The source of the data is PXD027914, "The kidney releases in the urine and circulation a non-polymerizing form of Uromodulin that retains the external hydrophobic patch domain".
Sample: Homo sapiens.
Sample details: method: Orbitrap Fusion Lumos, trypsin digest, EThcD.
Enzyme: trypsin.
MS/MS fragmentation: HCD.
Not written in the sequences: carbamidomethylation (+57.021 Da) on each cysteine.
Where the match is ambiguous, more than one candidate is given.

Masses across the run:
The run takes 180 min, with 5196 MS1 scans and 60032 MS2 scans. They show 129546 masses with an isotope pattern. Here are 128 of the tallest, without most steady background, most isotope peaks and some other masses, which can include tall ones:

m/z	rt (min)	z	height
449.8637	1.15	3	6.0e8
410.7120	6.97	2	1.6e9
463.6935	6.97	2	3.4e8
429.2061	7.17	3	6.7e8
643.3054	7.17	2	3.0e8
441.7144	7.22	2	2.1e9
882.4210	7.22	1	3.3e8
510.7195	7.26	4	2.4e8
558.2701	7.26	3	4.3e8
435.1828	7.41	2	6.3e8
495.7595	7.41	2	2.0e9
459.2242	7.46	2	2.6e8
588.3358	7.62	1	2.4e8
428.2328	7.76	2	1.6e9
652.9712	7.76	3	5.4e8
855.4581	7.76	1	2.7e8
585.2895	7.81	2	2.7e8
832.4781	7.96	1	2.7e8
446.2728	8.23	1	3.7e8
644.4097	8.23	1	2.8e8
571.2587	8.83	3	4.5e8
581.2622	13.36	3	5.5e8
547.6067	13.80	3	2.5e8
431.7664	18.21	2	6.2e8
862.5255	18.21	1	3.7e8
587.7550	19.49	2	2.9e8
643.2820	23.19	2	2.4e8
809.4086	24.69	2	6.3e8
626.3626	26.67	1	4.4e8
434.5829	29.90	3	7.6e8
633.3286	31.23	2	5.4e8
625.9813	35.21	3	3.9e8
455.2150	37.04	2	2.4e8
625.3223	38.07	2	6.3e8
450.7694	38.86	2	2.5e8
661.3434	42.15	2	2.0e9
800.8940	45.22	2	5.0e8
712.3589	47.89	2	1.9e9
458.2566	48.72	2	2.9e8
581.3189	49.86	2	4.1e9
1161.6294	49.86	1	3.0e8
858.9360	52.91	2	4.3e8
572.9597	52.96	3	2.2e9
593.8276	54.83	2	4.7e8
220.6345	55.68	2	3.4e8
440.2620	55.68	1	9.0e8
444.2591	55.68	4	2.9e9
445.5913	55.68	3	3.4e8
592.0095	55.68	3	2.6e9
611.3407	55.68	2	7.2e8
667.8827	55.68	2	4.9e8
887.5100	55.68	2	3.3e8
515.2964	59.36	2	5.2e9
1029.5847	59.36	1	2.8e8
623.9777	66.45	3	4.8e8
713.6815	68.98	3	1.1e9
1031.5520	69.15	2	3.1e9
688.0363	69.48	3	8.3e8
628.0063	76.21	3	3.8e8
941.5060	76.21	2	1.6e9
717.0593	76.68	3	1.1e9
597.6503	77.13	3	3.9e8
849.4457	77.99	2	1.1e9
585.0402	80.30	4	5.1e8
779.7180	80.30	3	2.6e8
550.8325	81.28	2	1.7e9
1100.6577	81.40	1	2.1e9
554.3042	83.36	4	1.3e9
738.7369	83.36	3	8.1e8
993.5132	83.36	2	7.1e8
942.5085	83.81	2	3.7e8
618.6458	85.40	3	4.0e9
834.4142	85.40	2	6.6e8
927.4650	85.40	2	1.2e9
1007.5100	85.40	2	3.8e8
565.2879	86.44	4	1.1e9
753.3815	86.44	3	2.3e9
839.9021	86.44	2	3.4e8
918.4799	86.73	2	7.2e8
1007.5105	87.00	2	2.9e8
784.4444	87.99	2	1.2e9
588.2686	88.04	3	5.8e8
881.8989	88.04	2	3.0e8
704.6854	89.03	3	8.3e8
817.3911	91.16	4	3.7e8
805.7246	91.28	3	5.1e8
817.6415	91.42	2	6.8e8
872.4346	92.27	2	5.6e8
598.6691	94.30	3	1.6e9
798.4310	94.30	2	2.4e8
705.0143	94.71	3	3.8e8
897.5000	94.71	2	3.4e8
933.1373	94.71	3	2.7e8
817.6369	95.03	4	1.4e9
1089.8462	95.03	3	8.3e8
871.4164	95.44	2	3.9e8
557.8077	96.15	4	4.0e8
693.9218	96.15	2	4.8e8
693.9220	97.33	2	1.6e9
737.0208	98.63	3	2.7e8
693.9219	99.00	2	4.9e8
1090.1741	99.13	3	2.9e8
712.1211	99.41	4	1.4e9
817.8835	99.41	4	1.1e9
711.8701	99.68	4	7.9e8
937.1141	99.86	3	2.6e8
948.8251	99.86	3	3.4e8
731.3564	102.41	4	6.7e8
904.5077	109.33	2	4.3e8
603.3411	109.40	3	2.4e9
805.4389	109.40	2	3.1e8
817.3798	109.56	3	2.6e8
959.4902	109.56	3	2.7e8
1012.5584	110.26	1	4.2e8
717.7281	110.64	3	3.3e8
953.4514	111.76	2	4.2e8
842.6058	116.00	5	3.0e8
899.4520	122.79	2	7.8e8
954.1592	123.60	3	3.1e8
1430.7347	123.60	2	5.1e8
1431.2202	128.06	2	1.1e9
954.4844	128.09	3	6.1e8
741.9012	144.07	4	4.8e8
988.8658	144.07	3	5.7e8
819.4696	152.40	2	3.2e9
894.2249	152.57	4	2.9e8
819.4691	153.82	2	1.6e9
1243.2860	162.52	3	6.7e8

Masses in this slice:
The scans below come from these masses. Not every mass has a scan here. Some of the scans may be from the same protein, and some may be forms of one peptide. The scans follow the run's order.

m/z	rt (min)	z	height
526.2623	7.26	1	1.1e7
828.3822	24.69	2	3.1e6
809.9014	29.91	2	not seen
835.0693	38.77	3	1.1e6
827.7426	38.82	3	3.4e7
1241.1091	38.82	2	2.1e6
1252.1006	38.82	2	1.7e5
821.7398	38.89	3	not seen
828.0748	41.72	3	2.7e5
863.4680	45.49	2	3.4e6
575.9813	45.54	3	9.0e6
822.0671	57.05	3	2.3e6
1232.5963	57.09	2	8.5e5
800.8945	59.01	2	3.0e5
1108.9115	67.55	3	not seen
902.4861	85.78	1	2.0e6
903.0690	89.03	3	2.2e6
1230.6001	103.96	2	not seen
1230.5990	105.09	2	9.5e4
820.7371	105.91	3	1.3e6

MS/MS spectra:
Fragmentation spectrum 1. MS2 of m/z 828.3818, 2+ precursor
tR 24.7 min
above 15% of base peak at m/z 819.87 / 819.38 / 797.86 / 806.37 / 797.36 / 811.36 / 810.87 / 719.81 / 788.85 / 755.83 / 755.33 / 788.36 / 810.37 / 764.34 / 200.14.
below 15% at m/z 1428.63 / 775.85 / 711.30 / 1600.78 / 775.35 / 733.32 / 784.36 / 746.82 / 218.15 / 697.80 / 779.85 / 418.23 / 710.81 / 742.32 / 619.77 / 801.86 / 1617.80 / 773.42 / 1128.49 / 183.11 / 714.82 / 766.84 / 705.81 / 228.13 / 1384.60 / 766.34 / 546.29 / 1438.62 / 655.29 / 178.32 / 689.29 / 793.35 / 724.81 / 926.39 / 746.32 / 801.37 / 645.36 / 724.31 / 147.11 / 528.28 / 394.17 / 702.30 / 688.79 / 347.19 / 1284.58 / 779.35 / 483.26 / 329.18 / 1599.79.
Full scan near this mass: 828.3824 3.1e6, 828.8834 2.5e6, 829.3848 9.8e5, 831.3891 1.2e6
Peak labels: 147.11 [y1+], 218.15 [y2+], 347.19 [y3+], 418.23 [y4+], 546.29 [y5+], 645.36 [y6+], 773.42 [y7+], 926.39 [y8+], 1128.49 [y10+], 1284.58 [y12+], 1428.63 [y14+], 714.82 [y14++], 228.13 [b2+], 528.28 [b6+], 1438.62 [b14+], 329.18 [y3-H2O+], 705.81 [y14-H2O++], 200.14 [a2+], 819.38 [prec-H2O++], 819.87 [prec-NH3++]
Rank 1: QVGSGVTTDQVQAEAK + a calcium ion in place of two protons (+37.947 Da) (site open) [0.75]
Source protein: Immunoglobulin heavy constant mu (IGHM, P01871) (or a close relative), if the peptide is right

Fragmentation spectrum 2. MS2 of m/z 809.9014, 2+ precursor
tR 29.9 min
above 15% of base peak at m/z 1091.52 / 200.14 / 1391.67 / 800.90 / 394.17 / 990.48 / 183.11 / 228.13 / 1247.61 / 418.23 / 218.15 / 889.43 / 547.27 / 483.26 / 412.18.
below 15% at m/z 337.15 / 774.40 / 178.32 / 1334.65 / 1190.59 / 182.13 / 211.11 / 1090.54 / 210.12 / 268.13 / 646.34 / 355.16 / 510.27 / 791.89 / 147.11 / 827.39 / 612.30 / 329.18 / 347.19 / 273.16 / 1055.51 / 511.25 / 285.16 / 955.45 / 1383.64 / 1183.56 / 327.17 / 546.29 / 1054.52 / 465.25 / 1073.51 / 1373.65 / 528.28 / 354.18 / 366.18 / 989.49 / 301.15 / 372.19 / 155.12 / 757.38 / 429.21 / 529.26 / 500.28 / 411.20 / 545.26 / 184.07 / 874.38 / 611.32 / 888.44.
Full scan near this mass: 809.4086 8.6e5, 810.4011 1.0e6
Peak labels: 147.11 [y1+], 218.15 [y2+], 347.19 [y3+], 418.23 [y4+], 547.27 [y5+], 646.34 [y6+], 774.40 [y7+], 889.43 [y8+], 990.48 [y9+], 1091.52 [y10+], 1190.59 [y11+], 1247.61 [y12+], 1334.65 [y13+], 1391.67 [y14+], 228.13 [b2+], 285.16 [b3+], 372.19 [b4+], 429.21 [b5+], 528.28 [b6+], 329.18 [y3-H2O+], 529.26 [y5-H2O+], 757.38 [y7-NH3+], 1073.51 [y10-H2O+], 1373.65 [y14-H2O+], 210.12 [b2-H2O+], 211.11 [b2-NH3+], 268.13 [b3-NH3+], 354.18 [b4-H2O+], 355.16 [b4-NH3+], 411.20 [b5-H2O+], 412.18 [b5-NH3+], 510.27 [b6-H2O+], 511.25 [b6-NH3+], 611.32 [b7-H2O+], 612.30 [b7-NH3+], 827.39 [b9-H2O+], 955.45 [b10-H2O+], 1054.52 [b11-H2O+], 1183.56 [b12-H2O+], 1383.64 [b14-H2O+], 200.14 [a2+], 500.28 [a6+], 800.90 [prec-H2O++], 301.15 [internal VGSG], 1055.51 [b11-H2O+ isotope]
Rank 1: QVGSGVTTDQVQ[+0.9840]AEAK [0.99]
Source protein: Immunoglobulin heavy constant mu (IGHM, P01871) (or a close relative)

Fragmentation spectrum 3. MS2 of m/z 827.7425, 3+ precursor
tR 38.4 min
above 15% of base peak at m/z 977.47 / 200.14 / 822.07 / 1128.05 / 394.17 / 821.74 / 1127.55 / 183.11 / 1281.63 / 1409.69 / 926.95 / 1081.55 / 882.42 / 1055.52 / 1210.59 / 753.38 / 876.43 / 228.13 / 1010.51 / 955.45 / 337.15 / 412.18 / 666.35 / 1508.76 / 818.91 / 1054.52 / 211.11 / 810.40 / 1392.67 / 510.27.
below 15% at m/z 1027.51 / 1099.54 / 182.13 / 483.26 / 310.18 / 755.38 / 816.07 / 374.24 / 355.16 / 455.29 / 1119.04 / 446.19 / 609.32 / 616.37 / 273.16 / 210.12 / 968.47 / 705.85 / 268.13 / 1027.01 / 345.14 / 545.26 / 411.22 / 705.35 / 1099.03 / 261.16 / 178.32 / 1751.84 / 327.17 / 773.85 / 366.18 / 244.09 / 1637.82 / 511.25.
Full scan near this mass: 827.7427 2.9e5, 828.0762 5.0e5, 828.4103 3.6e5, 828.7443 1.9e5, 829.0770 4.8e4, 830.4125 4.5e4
Against scan 2, this peptide measures about 862.42 Da heavier. Shared peaks include scan 2's b2+. Shifted by that mass: scan 2's y5+ to 1409.69 (y13+ here), y6+ to 1508.76 (y14+ here), y8+ to 1751.84 (y16+ here).
Peak labels: 310.18 [y2+], 411.22 [y3+], 609.32 [y5+], 666.35 [y6+], 753.38 [y7+], 882.42 [y8+], 1010.51 [y9+], 1081.55 [y10+], 1210.59 [y11+], 1281.63 [y12+], 1409.69 [y13+], 705.35 [y13++], 1508.76 [y14+], 818.91 [y15++], 1751.84 [y16+], 876.43 [y16++], 926.95 [y17++], 977.47 [y18++], 1027.01 [y19++], 1055.52 [y20++], 1099.03 [y21++], 1127.55 [y22++], 228.13 [b2+], 1392.67 [y13-NH3+], 810.40 [y15-NH3++], 968.47 [y18-H2O++], 1119.04 [y22-NH3++], 210.12 [b2-H2O+], 211.11 [b2-NH3+], 268.13 [b3-NH3+], 355.16 [b4-NH3+], 412.18 [b5-NH3+], 510.27 [b6-H2O+], 511.25 [b6-NH3+], 955.45 [b10-H2O+], 1054.52 [b11-H2O+], 200.14 [a2+], 821.74 [prec-H2O+++], 822.07 [prec-NH3+++], 244.09 [internal DQ], 345.14 [internal TDQ], 446.19 [internal TTDQ], 705.85 [y13++ isotope], 1027.51 [y19++ isotope], 1099.54 [y21++ isotope], 1128.05 [y22++ isotope]
Rank 1: QVGSGVTTDQVQAEAKESGPTTYK [0.99]
Source protein: Immunoglobulin heavy constant mu (IGHM, P01871) (or a close relative)

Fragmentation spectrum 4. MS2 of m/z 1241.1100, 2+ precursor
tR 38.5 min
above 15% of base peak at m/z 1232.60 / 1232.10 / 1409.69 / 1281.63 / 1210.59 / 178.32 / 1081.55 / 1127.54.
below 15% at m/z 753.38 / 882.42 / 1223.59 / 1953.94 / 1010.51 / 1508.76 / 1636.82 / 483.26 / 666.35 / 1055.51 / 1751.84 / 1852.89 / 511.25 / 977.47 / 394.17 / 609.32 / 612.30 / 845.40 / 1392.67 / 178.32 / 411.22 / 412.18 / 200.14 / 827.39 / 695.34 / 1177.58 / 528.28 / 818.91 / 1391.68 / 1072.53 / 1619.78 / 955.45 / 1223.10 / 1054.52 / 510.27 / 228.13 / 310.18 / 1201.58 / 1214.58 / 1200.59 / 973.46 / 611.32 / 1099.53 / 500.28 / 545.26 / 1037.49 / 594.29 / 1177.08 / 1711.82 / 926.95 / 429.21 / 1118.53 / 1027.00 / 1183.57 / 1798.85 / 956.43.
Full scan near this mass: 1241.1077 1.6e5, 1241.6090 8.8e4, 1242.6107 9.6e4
Same neutral mass as scan 3, in a different charge state and at about the same time. Shared peaks include that scan's y14+, y15++, y16+, y17++, y18++, y19++, y20++ and y22++.
Peak labels: 310.18 [y2+], 411.22 [y3+], 609.32 [y5+], 666.35 [y6+], 753.38 [y7+], 882.42 [y8+], 1010.51 [y9+], 1081.55 [y10+], 1210.59 [y11+], 1281.63 [y12+], 1409.69 [y13+], 1508.76 [y14+], 1636.82 [y15+], 818.91 [y15++], 1751.84 [y16+], 1852.89 [y17+], 926.95 [y17++], 1953.94 [y18+], 977.47 [y18++], 1027.00 [y19++], 1055.51 [y20++], 1127.54 [y22++], 1177.08 [y23++], 228.13 [b2+], 429.21 [b5+], 528.28 [b6+], 845.40 [b9+], 973.46 [b10+], 1072.53 [b11+], 1200.59 [b12+], 1391.68 [y13-H2O+], 1392.67 [y13-NH3+], 1619.78 [y15-NH3+], 1118.53 [y22-H2O++], 412.18 [b5-NH3+], 510.27 [b6-H2O+], 511.25 [b6-NH3+], 611.32 [b7-H2O+], 612.30 [b7-NH3+], 827.39 [b9-H2O+], 955.45 [b10-H2O+], 956.43 [b10-NH3+], 1054.52 [b11-H2O+], 1183.57 [b12-NH3+], 1711.82 [b17-NH3+], 1798.85 [b18-NH3+], 200.14 [a2+], 500.28 [a6+], 1232.10 [prec-H2O++], 1232.60 [prec-NH3++], 1177.58 [y23++ isotope], 1201.58 [b12+ isotope]
Rank 1: QVGSGVTTDQVQAEAKESGPTTYK [0.99]
Source protein: Immunoglobulin heavy constant mu (IGHM, P01871) (or a close relative)

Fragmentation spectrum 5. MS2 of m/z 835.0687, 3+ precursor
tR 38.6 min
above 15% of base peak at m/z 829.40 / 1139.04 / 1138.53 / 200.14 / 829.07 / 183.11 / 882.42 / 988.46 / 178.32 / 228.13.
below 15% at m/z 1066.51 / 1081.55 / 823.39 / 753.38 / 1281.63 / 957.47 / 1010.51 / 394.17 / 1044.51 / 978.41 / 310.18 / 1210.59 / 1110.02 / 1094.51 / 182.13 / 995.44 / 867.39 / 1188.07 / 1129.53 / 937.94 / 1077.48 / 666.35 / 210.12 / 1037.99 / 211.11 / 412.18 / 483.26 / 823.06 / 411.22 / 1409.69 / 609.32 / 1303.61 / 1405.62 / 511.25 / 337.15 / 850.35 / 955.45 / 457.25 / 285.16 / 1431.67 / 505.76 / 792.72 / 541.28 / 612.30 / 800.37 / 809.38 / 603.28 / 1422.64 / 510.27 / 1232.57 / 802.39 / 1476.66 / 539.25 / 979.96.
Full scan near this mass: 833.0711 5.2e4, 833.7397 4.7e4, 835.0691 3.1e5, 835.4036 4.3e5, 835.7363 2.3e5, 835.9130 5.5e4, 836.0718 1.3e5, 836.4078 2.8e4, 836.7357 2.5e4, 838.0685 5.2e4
Compared with scan 3, the neutral mass is about 21.98 Da heavier. Recurring here: scan 3's y6+, y7+, y8+, y9+, y10+, y11+, y12+ and y13+. Shifted by that mass, divided by the ion's charge: scan 3's y17++ to 937.94, y18++ to 988.46, y19++ to 1037.99, y20++ to 1066.51, y21++ to 1110.02.
Peak labels: 310.18 [y2+], 411.22 [y3+], 609.32 [y5+], 666.35 [y6+], 753.38 [y7+], 882.42 [y8+], 1010.51 [y9+], 505.76 [y9++], 1081.55 [y10+], 541.28 [y10++], 1210.59 [y11+], 1281.63 [y12+], 1409.69 [y13+], 937.94 [y17++], 988.46 [y18++], 1037.99 [y19++], 1066.51 [y20++], 1110.02 [y21++], 1138.53 [y22++], 1188.07 [y23++], 228.13 [b2+], 285.16 [b3+], 867.39 [b9+], 995.44 [b10+], 1094.51 [b11+], 1422.64 [b14+], 1129.53 [y22-H2O++], 210.12 [b2-H2O+], 211.11 [b2-NH3+], 412.18 [b5-NH3+], 510.27 [b6-H2O+], 511.25 [b6-NH3+], 612.30 [b7-NH3+], 850.35 [b9-NH3+], 978.41 [b10-NH3+], 1077.48 [b11-NH3+], 1405.62 [b14-NH3+], 1476.66 [b15-NH3+], 802.39 [b16-H2O++], 200.14 [a2+], 829.07 [prec-H2O+++], 829.40 [prec-NH3+++], 1139.04 [y22++ isotope]
Rank 1: QVGSGVTTDQVQAEAKESGPTTYK, carrying a sodium ion in place of a proton (+21.982 Da) at an undetermined site [0.90]
Source protein: Immunoglobulin heavy constant mu (IGHM, P01871) (or a close relative)

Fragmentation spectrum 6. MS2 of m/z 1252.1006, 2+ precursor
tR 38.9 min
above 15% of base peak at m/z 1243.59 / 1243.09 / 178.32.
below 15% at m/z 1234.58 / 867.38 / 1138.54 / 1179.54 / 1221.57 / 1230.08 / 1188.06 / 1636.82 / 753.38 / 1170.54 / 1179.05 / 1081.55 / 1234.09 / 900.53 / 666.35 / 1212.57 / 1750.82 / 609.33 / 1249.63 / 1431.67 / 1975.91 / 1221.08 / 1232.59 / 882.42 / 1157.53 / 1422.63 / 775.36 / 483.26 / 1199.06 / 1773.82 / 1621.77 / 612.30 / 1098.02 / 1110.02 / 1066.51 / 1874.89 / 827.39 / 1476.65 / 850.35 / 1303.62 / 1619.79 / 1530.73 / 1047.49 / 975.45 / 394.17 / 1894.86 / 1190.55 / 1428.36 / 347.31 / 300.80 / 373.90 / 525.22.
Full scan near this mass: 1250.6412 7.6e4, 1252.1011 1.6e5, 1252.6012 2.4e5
Same neutral mass as scan 5, at another charge and at about the same time. A modification may sit on another residue here, which would move the fragments between the two sites. The peaks in common include that scan's y6+, y7+, y8+, y10+, y20++, y21++, y22++ and y23++.
Peak labels: 609.33 [y5+], 666.35 [y6+], 753.38 [y7+], 882.42 [y8+], 1081.55 [y10+], 1232.59 [y11+], 1303.62 [y12+], 1431.67 [y13+], 1530.73 [y14+], 1773.82 [y16+], 1874.89 [y17+], 1975.91 [y18+], 1066.51 [y20++], 1110.02 [y21++], 1138.54 [y22++], 1188.06 [y23++], 1422.63 [b14+], 1621.77 [b16+], 1750.82 [b17+], 1894.86 [b19+], 1179.05 [b23++], 1179.54 [y23-NH3++], 612.30 [b7-NH3+], 827.39 [b9-H2O+], 1476.65 [b15-NH3+], 1170.54 [b23-NH3++], 1243.09 [prec-H2O++], 1243.59 [prec-NH3++]
Rank 1: QVGSGVTTDQVQAEAKESGPTTYK + a sodium ion in place of a proton (+21.982 Da) (site open) [0.90]
Source protein: Immunoglobulin heavy constant mu (IGHM, P01871) (or a close relative)

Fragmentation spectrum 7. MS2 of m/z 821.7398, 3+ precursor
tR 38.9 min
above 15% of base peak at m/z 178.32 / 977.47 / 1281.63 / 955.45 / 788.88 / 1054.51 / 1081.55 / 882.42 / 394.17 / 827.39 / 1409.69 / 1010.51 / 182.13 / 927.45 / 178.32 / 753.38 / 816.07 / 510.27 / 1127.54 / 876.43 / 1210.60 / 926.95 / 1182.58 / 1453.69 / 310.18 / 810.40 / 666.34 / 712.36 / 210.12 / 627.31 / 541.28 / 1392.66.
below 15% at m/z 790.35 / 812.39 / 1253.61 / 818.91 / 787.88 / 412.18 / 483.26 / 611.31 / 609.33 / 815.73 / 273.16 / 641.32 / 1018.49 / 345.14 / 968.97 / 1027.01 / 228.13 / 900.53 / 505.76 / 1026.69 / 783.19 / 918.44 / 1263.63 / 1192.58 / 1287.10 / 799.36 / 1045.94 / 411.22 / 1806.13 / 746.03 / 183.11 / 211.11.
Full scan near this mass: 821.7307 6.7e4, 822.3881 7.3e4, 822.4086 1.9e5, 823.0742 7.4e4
Compared with scan 4, this peptide measures about 18.01 Da lighter. The peaks in common include that scan's y9+, y10+, y11+, y12+, y13+, y15++, y17++ and y18++. Shifted by that mass: that scan's b6+ to 510.27, b9+ to 827.39, b10+ to 955.45, b11+ to 1054.51, b12+ to 1182.58.
Peak labels: 310.18 [y2+], 411.22 [y3+], 609.33 [y5+], 666.34 [y6+], 753.38 [y7+], 882.42 [y8+], 1010.51 [y9+], 505.76 [y9++], 1081.55 [y10+], 541.28 [y10++], 1210.60 [y11+], 1281.63 [y12+], 641.32 [y12++], 1409.69 [y13+], 818.91 [y15++], 876.43 [y16++], 926.95 [y17++], 977.47 [y18++], 746.03 [y22+++], 228.13 [b2+], 510.27 [b6+], 611.31 [b7+], 712.36 [b8+], 827.39 [b9+], 955.45 [b10+], 1054.51 [b11+], 1182.58 [b12+], 1253.61 [b13+], 1453.69 [b15+], 1192.58 [y11-H2O+], 1263.63 [y12-H2O+], 1392.66 [y13-NH3+], 810.40 [y15-NH3++], 918.44 [y17-NH3++], 968.97 [y18-NH3++], 210.12 [b2-H2O+], 211.11 [b2-NH3+], 394.17 [b5-NH3+], 927.45 [a10+], 815.73 [prec-H2O+++], 816.07 [prec-NH3+++], 345.14 [internal TDQ]
Rank 1: QVGS[-18.0106]GVTTDQVQAEAKESGPTTYK [0.85]
Source protein: Immunoglobulin heavy constant mu (IGHM, P01871) (or a close relative)

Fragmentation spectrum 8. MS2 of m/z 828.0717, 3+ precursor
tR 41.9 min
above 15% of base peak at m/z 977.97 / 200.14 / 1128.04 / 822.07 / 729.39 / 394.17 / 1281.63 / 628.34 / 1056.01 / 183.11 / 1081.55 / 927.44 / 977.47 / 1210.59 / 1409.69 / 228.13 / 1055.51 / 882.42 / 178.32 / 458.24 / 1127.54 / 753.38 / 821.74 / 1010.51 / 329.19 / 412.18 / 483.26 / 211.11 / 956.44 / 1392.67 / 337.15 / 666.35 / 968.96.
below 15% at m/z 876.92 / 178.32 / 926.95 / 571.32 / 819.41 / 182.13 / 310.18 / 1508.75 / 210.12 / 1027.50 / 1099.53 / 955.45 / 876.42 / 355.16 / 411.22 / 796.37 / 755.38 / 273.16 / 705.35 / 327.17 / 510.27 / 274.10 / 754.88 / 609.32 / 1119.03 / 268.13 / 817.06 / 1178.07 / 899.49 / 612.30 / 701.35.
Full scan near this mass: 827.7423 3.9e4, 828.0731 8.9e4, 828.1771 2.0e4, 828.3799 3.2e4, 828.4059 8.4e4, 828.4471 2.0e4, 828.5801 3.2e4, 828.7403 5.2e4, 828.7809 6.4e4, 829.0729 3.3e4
Relative to scan 3, this peptide measures about 0.99 Da heavier. The peaks in common include scan 3's y8+, y9+, y10+, y11+, y12+, y13+, y13++ and y14+. Moved by the same mass, divided by the ion's charge: that scan's y15++ to 819.41, y16++ to 876.92, y17++ to 927.44, y18++ to 977.97, y19++ to 1027.50.
Peak labels: 310.18 [y2+], 411.22 [y3+], 609.32 [y5+], 666.35 [y6+], 753.38 [y7+], 882.42 [y8+], 1010.51 [y9+], 1081.55 [y10+], 1210.59 [y11+], 1281.63 [y12+], 1409.69 [y13+], 705.35 [y13++], 1508.75 [y14+], 754.88 [y14++], 819.41 [y15++], 876.92 [y16++], 927.44 [y17++], 977.97 [y18++], 1027.50 [y19++], 1056.01 [y20++], 1099.53 [y21++], 1128.04 [y22++], 228.13 [b2+], 1392.67 [y13-NH3+], 968.96 [y18-H2O++], 1119.03 [y22-H2O++], 210.12 [b2-H2O+], 211.11 [b2-NH3+], 268.13 [b3-NH3+], 355.16 [b4-NH3+], 412.18 [b5-NH3+], 510.27 [b6-H2O+], 612.30 [b7-NH3+], 956.44 [b10-H2O+], 200.14 [a2+], 822.07 [prec-H2O+++], 274.10 [internal ESG], 755.38 [y14++ isotope]
Rank 1: QVGSGVTTDQ[+0.9840]VQAEAKESGPTTYK [0.95]
Source protein: Immunoglobulin heavy constant mu (IGHM, P01871) (or a close relative)

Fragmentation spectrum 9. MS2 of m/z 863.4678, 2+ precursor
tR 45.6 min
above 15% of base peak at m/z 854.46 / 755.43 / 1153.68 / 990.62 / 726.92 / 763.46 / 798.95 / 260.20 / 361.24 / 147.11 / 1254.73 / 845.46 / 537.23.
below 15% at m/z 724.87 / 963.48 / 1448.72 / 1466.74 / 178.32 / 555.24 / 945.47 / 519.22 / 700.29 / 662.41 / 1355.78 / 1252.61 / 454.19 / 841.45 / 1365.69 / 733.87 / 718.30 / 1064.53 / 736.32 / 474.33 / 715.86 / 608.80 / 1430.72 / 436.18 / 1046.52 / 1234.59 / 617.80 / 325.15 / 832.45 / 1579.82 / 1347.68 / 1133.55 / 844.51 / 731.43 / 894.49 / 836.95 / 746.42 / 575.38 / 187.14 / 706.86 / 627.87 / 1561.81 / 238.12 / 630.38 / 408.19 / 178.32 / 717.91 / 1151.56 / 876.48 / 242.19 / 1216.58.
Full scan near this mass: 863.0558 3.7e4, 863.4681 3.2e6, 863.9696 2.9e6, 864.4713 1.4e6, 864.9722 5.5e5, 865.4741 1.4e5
Peak labels: 147.11 [y1+], 260.20 [y2+], 361.24 [y3+], 474.33 [y4+], 575.38 [y5+], 662.41 [y6+], 763.46 [y7+], 990.62 [y9+], 1153.68 [y10+], 1254.73 [y11+], 627.87 [y11++], 1355.78 [y12+], 726.92 [y13++], 755.43 [y14++], 798.95 [y15++], 736.32 [b7+], 963.48 [b9+], 1064.53 [b10+], 1151.56 [b11+], 1252.61 [b12+], 1365.69 [b13+], 1466.74 [b14+], 733.87 [b14++], 1579.82 [b15+], 242.19 [y2-H2O+], 746.42 [y7-NH3+], 844.51 [y8-H2O+], 717.91 [y13-H2O++], 454.19 [b5-H2O+], 555.24 [b6-H2O+], 718.30 [b7-H2O+], 945.47 [b9-H2O+], 1046.52 [b10-H2O+], 1133.55 [b11-H2O+], 1234.59 [b12-H2O+], 617.80 [b12-H2O++], 1347.68 [b13-H2O+], 1448.72 [b14-H2O+], 724.87 [b14-H2O++], 1561.81 [b15-H2O+], 854.46 [prec-H2O++]
Rank 1: ESGPTTYKVTSTLTIK [0.99]
Source protein: Immunoglobulin heavy constant mu (IGHM, P01871) (or a close relative)

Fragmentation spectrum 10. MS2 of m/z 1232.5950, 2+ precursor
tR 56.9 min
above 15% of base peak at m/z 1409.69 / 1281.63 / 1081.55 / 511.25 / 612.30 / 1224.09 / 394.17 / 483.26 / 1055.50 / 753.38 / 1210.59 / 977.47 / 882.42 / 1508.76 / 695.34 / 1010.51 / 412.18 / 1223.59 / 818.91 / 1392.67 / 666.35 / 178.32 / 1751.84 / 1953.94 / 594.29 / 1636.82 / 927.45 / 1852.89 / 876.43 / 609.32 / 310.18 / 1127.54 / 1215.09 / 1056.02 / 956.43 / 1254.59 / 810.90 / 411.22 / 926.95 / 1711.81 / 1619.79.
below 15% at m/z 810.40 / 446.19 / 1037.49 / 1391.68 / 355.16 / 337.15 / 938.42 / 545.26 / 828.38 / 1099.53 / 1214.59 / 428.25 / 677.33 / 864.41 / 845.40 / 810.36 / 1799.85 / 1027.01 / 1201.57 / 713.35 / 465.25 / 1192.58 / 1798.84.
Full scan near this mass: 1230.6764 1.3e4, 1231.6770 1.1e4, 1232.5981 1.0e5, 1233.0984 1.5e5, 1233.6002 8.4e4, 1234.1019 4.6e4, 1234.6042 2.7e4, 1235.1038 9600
Relative to scan 4, this peptide measures about 17.03 Da lighter. The peaks in common include scan 4's y15++, y16+, y17+, y17++, y18+, y18++, y19++ and y22++. Shifted by that mass: scan 4's b5+ to 412.18, b6+ to 511.25, b9+ to 828.38, b10+ to 956.43, b11+ to 1055.50.
Peak labels: 310.18 [y2+], 411.22 [y3+], 609.32 [y5+], 666.35 [y6+], 753.38 [y7+], 882.42 [y8+], 1010.51 [y9+], 1081.55 [y10+], 1210.59 [y11+], 1281.63 [y12+], 1409.69 [y13+], 1508.76 [y14+], 1636.82 [y15+], 818.91 [y15++], 1751.84 [y16+], 876.43 [y16++], 1852.89 [y17+], 926.95 [y17++], 1953.94 [y18+], 977.47 [y18++], 1027.01 [y19++], 1127.54 [y22++], 355.16 [b4+], 412.18 [b5+], 511.25 [b6+], 612.30 [b7+], 713.35 [b8+], 828.38 [b9+], 956.43 [b10+], 1055.50 [b11+], 1254.59 [b13+], 1711.81 [b17+], 1798.84 [b18+], 864.41 [y8-H2O+], 1192.58 [y11-H2O+], 1391.68 [y13-H2O+], 1392.67 [y13-NH3+], 1619.79 [y15-NH3+], 810.40 [y15-NH3++], 337.15 [b4-H2O+], 394.17 [b5-H2O+], 594.29 [b7-H2O+], 695.34 [b8-H2O+], 810.36 [b9-H2O+], 938.42 [b10-H2O+], 1037.49 [b11-H2O+], 483.26 [a6+], 1223.59 [prec-H2O++], 1224.09 [prec-NH3++], 446.19 [internal TTDQ], 810.90 [y15-NH3++ isotope], 927.45 [y17++ isotope], 1799.85 [b18+ isotope]
Rank 1: [-17.0265]-QVGSGVTTDQVQAEAKESGPTTYK [0.99]
Source protein: Immunoglobulin heavy constant mu (IGHM, P01871) (or a close relative)

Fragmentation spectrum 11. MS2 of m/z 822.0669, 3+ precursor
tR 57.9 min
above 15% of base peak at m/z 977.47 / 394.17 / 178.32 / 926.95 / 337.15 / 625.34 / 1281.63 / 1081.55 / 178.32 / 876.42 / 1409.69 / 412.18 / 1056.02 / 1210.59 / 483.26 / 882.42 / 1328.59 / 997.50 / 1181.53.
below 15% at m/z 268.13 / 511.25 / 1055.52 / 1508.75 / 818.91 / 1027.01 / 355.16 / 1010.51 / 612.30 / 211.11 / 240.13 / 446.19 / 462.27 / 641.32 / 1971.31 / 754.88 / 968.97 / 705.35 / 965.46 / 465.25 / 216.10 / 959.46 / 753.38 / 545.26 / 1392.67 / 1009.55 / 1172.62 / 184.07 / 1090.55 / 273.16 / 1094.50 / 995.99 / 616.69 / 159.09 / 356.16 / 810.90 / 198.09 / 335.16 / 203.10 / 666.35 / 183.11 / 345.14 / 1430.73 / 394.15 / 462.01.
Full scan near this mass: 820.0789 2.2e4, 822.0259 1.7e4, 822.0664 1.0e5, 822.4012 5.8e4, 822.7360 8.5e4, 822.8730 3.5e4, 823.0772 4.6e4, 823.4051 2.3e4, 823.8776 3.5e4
Same neutral mass as scan 10, in a different charge state. Recurring here: that scan's y12+, y13+, y14+, y15++, y16++, y17++, y18++ and y19++.
Peak labels: 666.35 [y6+], 753.38 [y7+], 882.42 [y8+], 1010.51 [y9+], 1081.55 [y10+], 1210.59 [y11+], 1281.63 [y12+], 641.32 [y12++], 1409.69 [y13+], 705.35 [y13++], 1508.75 [y14+], 754.88 [y14++], 818.91 [y15++], 876.42 [y16++], 926.95 [y17++], 977.47 [y18++], 1027.01 [y19++], 211.11 [b2+], 268.13 [b3+], 355.16 [b4+], 412.18 [b5+], 511.25 [b6+], 612.30 [b7+], 1392.67 [y13-NH3+], 337.15 [b4-H2O+], 394.17 [b5-H2O+], 183.11 [a2+], 240.13 [a3+], 483.26 [a6+], 203.10 [internal TT], 345.14 [internal TDQ], 446.19 [internal TTDQ]
Rank 1: [-17.0265]-QVGSGVTTDQVQAEAKESGPTTYK [0.99]
Source protein: Immunoglobulin heavy constant mu (IGHM, P01871) (or a close relative)

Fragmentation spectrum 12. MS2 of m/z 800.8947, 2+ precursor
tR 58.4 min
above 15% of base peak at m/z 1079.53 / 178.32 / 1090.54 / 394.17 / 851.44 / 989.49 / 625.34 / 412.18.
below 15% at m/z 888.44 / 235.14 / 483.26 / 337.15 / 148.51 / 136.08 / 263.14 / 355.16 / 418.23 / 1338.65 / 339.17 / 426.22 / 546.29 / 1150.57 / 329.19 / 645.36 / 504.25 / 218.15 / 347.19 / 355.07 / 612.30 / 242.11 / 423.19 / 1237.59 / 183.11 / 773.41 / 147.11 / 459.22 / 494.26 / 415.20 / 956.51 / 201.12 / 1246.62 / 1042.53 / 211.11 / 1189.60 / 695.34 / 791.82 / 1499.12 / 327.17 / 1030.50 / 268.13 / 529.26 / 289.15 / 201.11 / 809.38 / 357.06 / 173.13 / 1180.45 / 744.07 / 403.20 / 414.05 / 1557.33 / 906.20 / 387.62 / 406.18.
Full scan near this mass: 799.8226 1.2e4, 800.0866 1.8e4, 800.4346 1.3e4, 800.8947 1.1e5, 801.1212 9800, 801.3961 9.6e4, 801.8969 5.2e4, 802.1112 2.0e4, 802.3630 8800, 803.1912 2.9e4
Relative to scan 10, the neutral mass is about 863.40 Da lighter. The peaks in common include scan 10's b4+, b5+ and b7+. Moved by the same mass: scan 10's y9+ to 147.11 (y1+ here), y10+ to 218.15 (y2+ here), y11+ to 347.19 (y3+ here), y12+ to 418.23 (y4+ here), y13+ to 546.29 (y5+ here).
Peak labels: 147.11 [y1+], 218.15 [y2+], 347.19 [y3+], 418.23 [y4+], 546.29 [y5+], 645.36 [y6+], 773.41 [y7+], 888.44 [y8+], 989.49 [y9+], 1090.54 [y10+], 1189.60 [y11+], 1246.62 [y12+], 211.11 [b2+], 268.13 [b3+], 355.16 [b4+], 412.18 [b5+], 612.30 [b7+], 201.12 [y2-NH3+], 529.26 [y5-NH3+], 337.15 [b4-H2O+], 394.17 [b5-H2O+], 695.34 [b8-H2O+], 183.11 [a2+], 327.17 [a4+]
Rank 1: [-17.0265]-QVGSGVTTDQVQAEAK [0.99]
Source protein: Immunoglobulin heavy constant mu (IGHM, P01871) (or a close relative)

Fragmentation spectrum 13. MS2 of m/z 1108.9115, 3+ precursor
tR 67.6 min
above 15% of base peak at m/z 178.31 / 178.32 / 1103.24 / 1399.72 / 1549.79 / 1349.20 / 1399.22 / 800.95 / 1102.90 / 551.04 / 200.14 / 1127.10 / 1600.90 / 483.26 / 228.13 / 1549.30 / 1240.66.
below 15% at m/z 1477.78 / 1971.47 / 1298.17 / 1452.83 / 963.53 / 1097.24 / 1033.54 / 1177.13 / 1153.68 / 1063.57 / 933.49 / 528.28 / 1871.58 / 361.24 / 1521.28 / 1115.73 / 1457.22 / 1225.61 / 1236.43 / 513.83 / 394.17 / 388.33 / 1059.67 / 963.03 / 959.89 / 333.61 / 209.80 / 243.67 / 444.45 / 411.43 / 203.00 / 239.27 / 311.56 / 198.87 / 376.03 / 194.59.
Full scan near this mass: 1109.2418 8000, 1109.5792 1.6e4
Against scan 3, this peptide measures about 843.51 Da heavier. Shared peaks include scan 3's b2+. Moved by the same mass, divided by the ion's charge: scan 3's y2+ to 1153.68 (y10+ here), y5+ to 1452.83 (y13+ here), y13++ to 1127.10 (y21++ here), y15++ to 1240.66 (y23++ here), y16++ to 1298.17 (y24++ here).
Peak labels: 361.24 [y3+], 1153.68 [y10+], 1452.83 [y13+], 963.03 [y18++], 1127.10 [y21++], 1240.66 [y23++], 1298.17 [y24++], 1399.22 [y26++], 1549.30 [y30++], 228.13 [b2+], 528.28 [b6+], 200.14 [a2+], 1102.90 [prec-H2O+++], 1103.24 [prec-NH3+++], 963.53 [y18++ isotope], 1399.72 [y26++ isotope], 1549.79 [y30++ isotope]
Rank 1: QVGSGVTTDQVQAEAKESGPTTYKVTSTLTIK [0.90]
Source protein: Immunoglobulin heavy constant mu (IGHM, P01871) (or a close relative)

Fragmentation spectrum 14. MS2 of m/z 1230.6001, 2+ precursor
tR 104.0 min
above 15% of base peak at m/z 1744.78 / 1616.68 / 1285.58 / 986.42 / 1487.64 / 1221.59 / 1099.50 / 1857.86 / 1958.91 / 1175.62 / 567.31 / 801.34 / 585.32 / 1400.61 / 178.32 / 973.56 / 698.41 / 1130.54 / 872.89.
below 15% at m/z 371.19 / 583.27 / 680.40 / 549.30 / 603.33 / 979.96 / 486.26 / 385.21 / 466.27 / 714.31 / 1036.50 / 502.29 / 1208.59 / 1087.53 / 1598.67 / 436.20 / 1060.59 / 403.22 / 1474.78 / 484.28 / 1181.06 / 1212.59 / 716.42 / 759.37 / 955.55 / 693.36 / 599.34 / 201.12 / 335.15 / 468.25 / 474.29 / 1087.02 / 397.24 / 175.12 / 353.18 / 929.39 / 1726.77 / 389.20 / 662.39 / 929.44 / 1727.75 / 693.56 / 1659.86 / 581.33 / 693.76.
Peak labels: 175.12 [y1+], 335.15 [y2+], 436.20 [y3+], 583.27 [y4+], 714.31 [y5+], 801.34 [y6+], 929.39 [y7+], 986.42 [y8+], 1099.50 [y9+], 1285.58 [y10+], 1400.61 [y11+], 1487.64 [y12+], 1616.68 [y13+], 1744.78 [y14+], 872.89 [y14++], 1857.86 [y15+], 929.44 [y15++], 1958.91 [y16+], 979.96 [y16++], 1036.50 [y17++], 1087.02 [y18++], 1130.54 [y19++], 1181.06 [y20++], 201.12 [b2+], 389.20 [b4+], 502.29 [b5+], 603.33 [b6+], 716.42 [b7+], 973.56 [b9+], 1060.59 [b10+], 1175.62 [b11+], 1474.78 [b13+], 1659.86 [b15+], 1598.67 [y13-H2O+], 1726.77 [y14-H2O+], 1727.75 [y14-NH3+], 371.19 [b4-H2O+], 484.28 [b5-H2O+], 585.32 [b6-H2O+], 698.41 [b7-H2O+], 955.55 [b9-H2O+], 474.29 [a5+], 1221.59 [prec-H2O++], 403.22 [internal TSTL], 1087.53 [y18++ isotope]
Rank 1: VTSTLTIKESDWLGQSMFTCR [0.99]
Source protein: Immunoglobulin heavy constant mu (IGHM, P01871)

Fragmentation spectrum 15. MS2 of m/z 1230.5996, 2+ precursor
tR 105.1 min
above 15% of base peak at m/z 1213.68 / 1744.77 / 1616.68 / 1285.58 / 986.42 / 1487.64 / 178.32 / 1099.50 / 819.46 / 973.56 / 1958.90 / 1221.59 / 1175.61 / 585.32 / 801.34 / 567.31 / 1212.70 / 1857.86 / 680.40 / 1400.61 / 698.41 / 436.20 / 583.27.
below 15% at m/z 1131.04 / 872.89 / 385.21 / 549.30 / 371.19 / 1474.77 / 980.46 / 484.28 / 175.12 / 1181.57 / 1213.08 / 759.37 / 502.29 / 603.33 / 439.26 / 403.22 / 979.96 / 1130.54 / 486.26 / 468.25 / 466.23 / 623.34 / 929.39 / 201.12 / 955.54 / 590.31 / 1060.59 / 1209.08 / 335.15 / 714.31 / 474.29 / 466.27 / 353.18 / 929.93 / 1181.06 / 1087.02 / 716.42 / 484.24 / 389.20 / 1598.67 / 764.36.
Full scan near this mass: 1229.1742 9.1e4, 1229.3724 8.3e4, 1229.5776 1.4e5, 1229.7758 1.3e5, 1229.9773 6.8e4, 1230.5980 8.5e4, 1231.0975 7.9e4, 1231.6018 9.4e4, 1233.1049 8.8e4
The same precursor as scan 14. Shared peaks include scan 14's y14+, y14++, y15+, y16+, y16++, y18++, y19++ and y20++.
Peak labels: 175.12 [y1+], 335.15 [y2+], 436.20 [y3+], 583.27 [y4+], 714.31 [y5+], 801.34 [y6+], 929.39 [y7+], 986.42 [y8+], 1099.50 [y9+], 1285.58 [y10+], 1400.61 [y11+], 1487.64 [y12+], 1616.68 [y13+], 1744.77 [y14+], 872.89 [y14++], 1857.86 [y15+], 1958.90 [y16+], 979.96 [y16++], 1087.02 [y18++], 1130.54 [y19++], 1181.06 [y20++], 201.12 [b2+], 389.20 [b4+], 502.29 [b5+], 603.33 [b6+], 716.42 [b7+], 973.56 [b9+], 1060.59 [b10+], 1175.61 [b11+], 1474.77 [b13+], 1598.67 [y13-H2O+], 371.19 [b4-H2O+], 484.28 [b5-H2O+], 585.32 [b6-H2O+], 698.41 [b7-H2O+], 955.54 [b9-H2O+], 474.29 [a5+], 1221.59 [prec-H2O++], 403.22 [internal TSTL], 980.46 [y16++ isotope], 1131.04 [y19++ isotope], 1181.57 [y20++ isotope]
Rank 1: VTSTLTIKESDWLGQSMFTCR [0.99]
Source protein: Immunoglobulin heavy constant mu (IGHM, P01871)

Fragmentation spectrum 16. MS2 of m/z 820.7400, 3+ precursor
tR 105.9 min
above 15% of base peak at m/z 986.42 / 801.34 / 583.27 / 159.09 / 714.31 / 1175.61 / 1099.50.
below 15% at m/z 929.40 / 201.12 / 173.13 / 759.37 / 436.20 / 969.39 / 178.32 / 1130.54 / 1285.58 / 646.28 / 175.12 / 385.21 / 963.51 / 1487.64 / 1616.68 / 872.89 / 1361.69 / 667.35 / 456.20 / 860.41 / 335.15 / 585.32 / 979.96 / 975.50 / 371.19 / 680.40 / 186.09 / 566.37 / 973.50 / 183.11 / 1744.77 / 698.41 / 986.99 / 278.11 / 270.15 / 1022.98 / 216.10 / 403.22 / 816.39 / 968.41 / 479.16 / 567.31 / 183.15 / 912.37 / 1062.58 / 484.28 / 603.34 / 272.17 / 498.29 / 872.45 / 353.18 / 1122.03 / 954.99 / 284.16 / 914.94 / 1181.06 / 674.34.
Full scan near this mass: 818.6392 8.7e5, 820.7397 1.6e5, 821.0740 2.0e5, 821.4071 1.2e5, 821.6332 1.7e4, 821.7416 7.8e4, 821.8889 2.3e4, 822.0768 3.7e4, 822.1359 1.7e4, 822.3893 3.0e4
The same neutral mass as scan 14, at another charge, but 2 min later. Recurring here: scan 14's y10+, y12+, y13+, y14+, y14++, y16++, y19++ and y20++.
Peak labels: 175.12 [y1+], 335.15 [y2+], 436.20 [y3+], 583.27 [y4+], 714.31 [y5+], 801.34 [y6+], 929.40 [y7+], 986.42 [y8+], 1099.50 [y9+], 1285.58 [y10+], 1487.64 [y12+], 1616.68 [y13+], 1744.77 [y14+], 872.89 [y14++], 979.96 [y16++], 1130.54 [y19++], 1181.06 [y20++], 201.12 [b2+], 603.34 [b6+], 1175.61 [b11+], 1361.69 [b12+], 912.37 [y7-NH3+], 456.20 [y7-H2O++], 968.41 [y8-H2O+], 969.39 [y8-NH3+], 1122.03 [y19-NH3++], 183.11 [b2-H2O+], 270.15 [b3-H2O+], 371.19 [b4-H2O+], 484.28 [b5-H2O+], 585.32 [b6-H2O+], 698.41 [b7-H2O+], 173.13 [a2+], 186.09 [internal GQ], 216.10 [internal QS], 403.22 [internal TSTL], 159.09 [immonium W]
Rank 1: VTSTLTIKESDWLGQSMFTCR [0.99]
Source protein: Immunoglobulin heavy constant mu (IGHM, P01871)

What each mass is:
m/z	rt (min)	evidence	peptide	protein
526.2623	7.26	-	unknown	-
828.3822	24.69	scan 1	QVGSGVTTDQVQAEAK plus a calcium ion in place of two protons (+37.947 Da), site not determined (uncertain)	IGHM (or a close relative), if the peptide is right
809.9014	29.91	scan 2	QVGSGVTTDQVQ[+0.9840]AEAK	IGHM (or a close relative)
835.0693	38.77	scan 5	QVGSGVTTDQVQAEAKESGPTTYK, carrying a sodium ion in place of a proton (+21.982 Da) at an undetermined site	IGHM (or a close relative)
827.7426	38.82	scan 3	QVGSGVTTDQVQAEAKESGPTTYK	IGHM (or a close relative)
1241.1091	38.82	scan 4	QVGSGVTTDQVQAEAKESGPTTYK	IGHM (or a close relative)
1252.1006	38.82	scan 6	QVGSGVTTDQVQAEAKESGPTTYK, carrying a sodium ion in place of a proton (+21.982 Da) at an undetermined site	IGHM (or a close relative)
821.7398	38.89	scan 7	QVGS[-18.0106]GVTTDQVQAEAKESGPTTYK	IGHM (or a close relative)
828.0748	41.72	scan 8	QVGSGVTTDQ[+0.9840]VQAEAKESGPTTYK	IGHM (or a close relative)
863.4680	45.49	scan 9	ESGPTTYKVTSTLTIK	IGHM (or a close relative)
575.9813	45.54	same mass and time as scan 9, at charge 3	ESGPTTYKVTSTLTIK	IGHM (or a close relative)
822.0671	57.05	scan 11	[-17.0265]-QVGSGVTTDQVQAEAKESGPTTYK	IGHM (or a close relative)
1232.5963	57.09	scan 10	[-17.0265]-QVGSGVTTDQVQAEAKESGPTTYK	IGHM (or a close relative)
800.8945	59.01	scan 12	[-17.0265]-QVGSGVTTDQVQAEAK	IGHM (or a close relative)
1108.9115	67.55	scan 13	QVGSGVTTDQVQAEAKESGPTTYKVTSTLTIK	IGHM (or a close relative)
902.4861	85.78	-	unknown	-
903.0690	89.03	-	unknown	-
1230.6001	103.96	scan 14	VTSTLTIKESDWLGQSMFTCR	IGHM
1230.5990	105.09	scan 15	VTSTLTIKESDWLGQSMFTCR	IGHM
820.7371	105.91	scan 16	VTSTLTIKESDWLGQSMFTCR	IGHM

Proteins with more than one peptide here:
- Scans 2, 3, 4, 5, 6, 7, 8, 9, 10, 11, 12, 13, 14, 15 and 16: 5 peptides of Immunoglobulin heavy constant mu (IGHM, P01871). These scans cover residues 154-198 of its 474 residues. 4 of the peptides could also come from a close relative. Scan 1 may belong here too.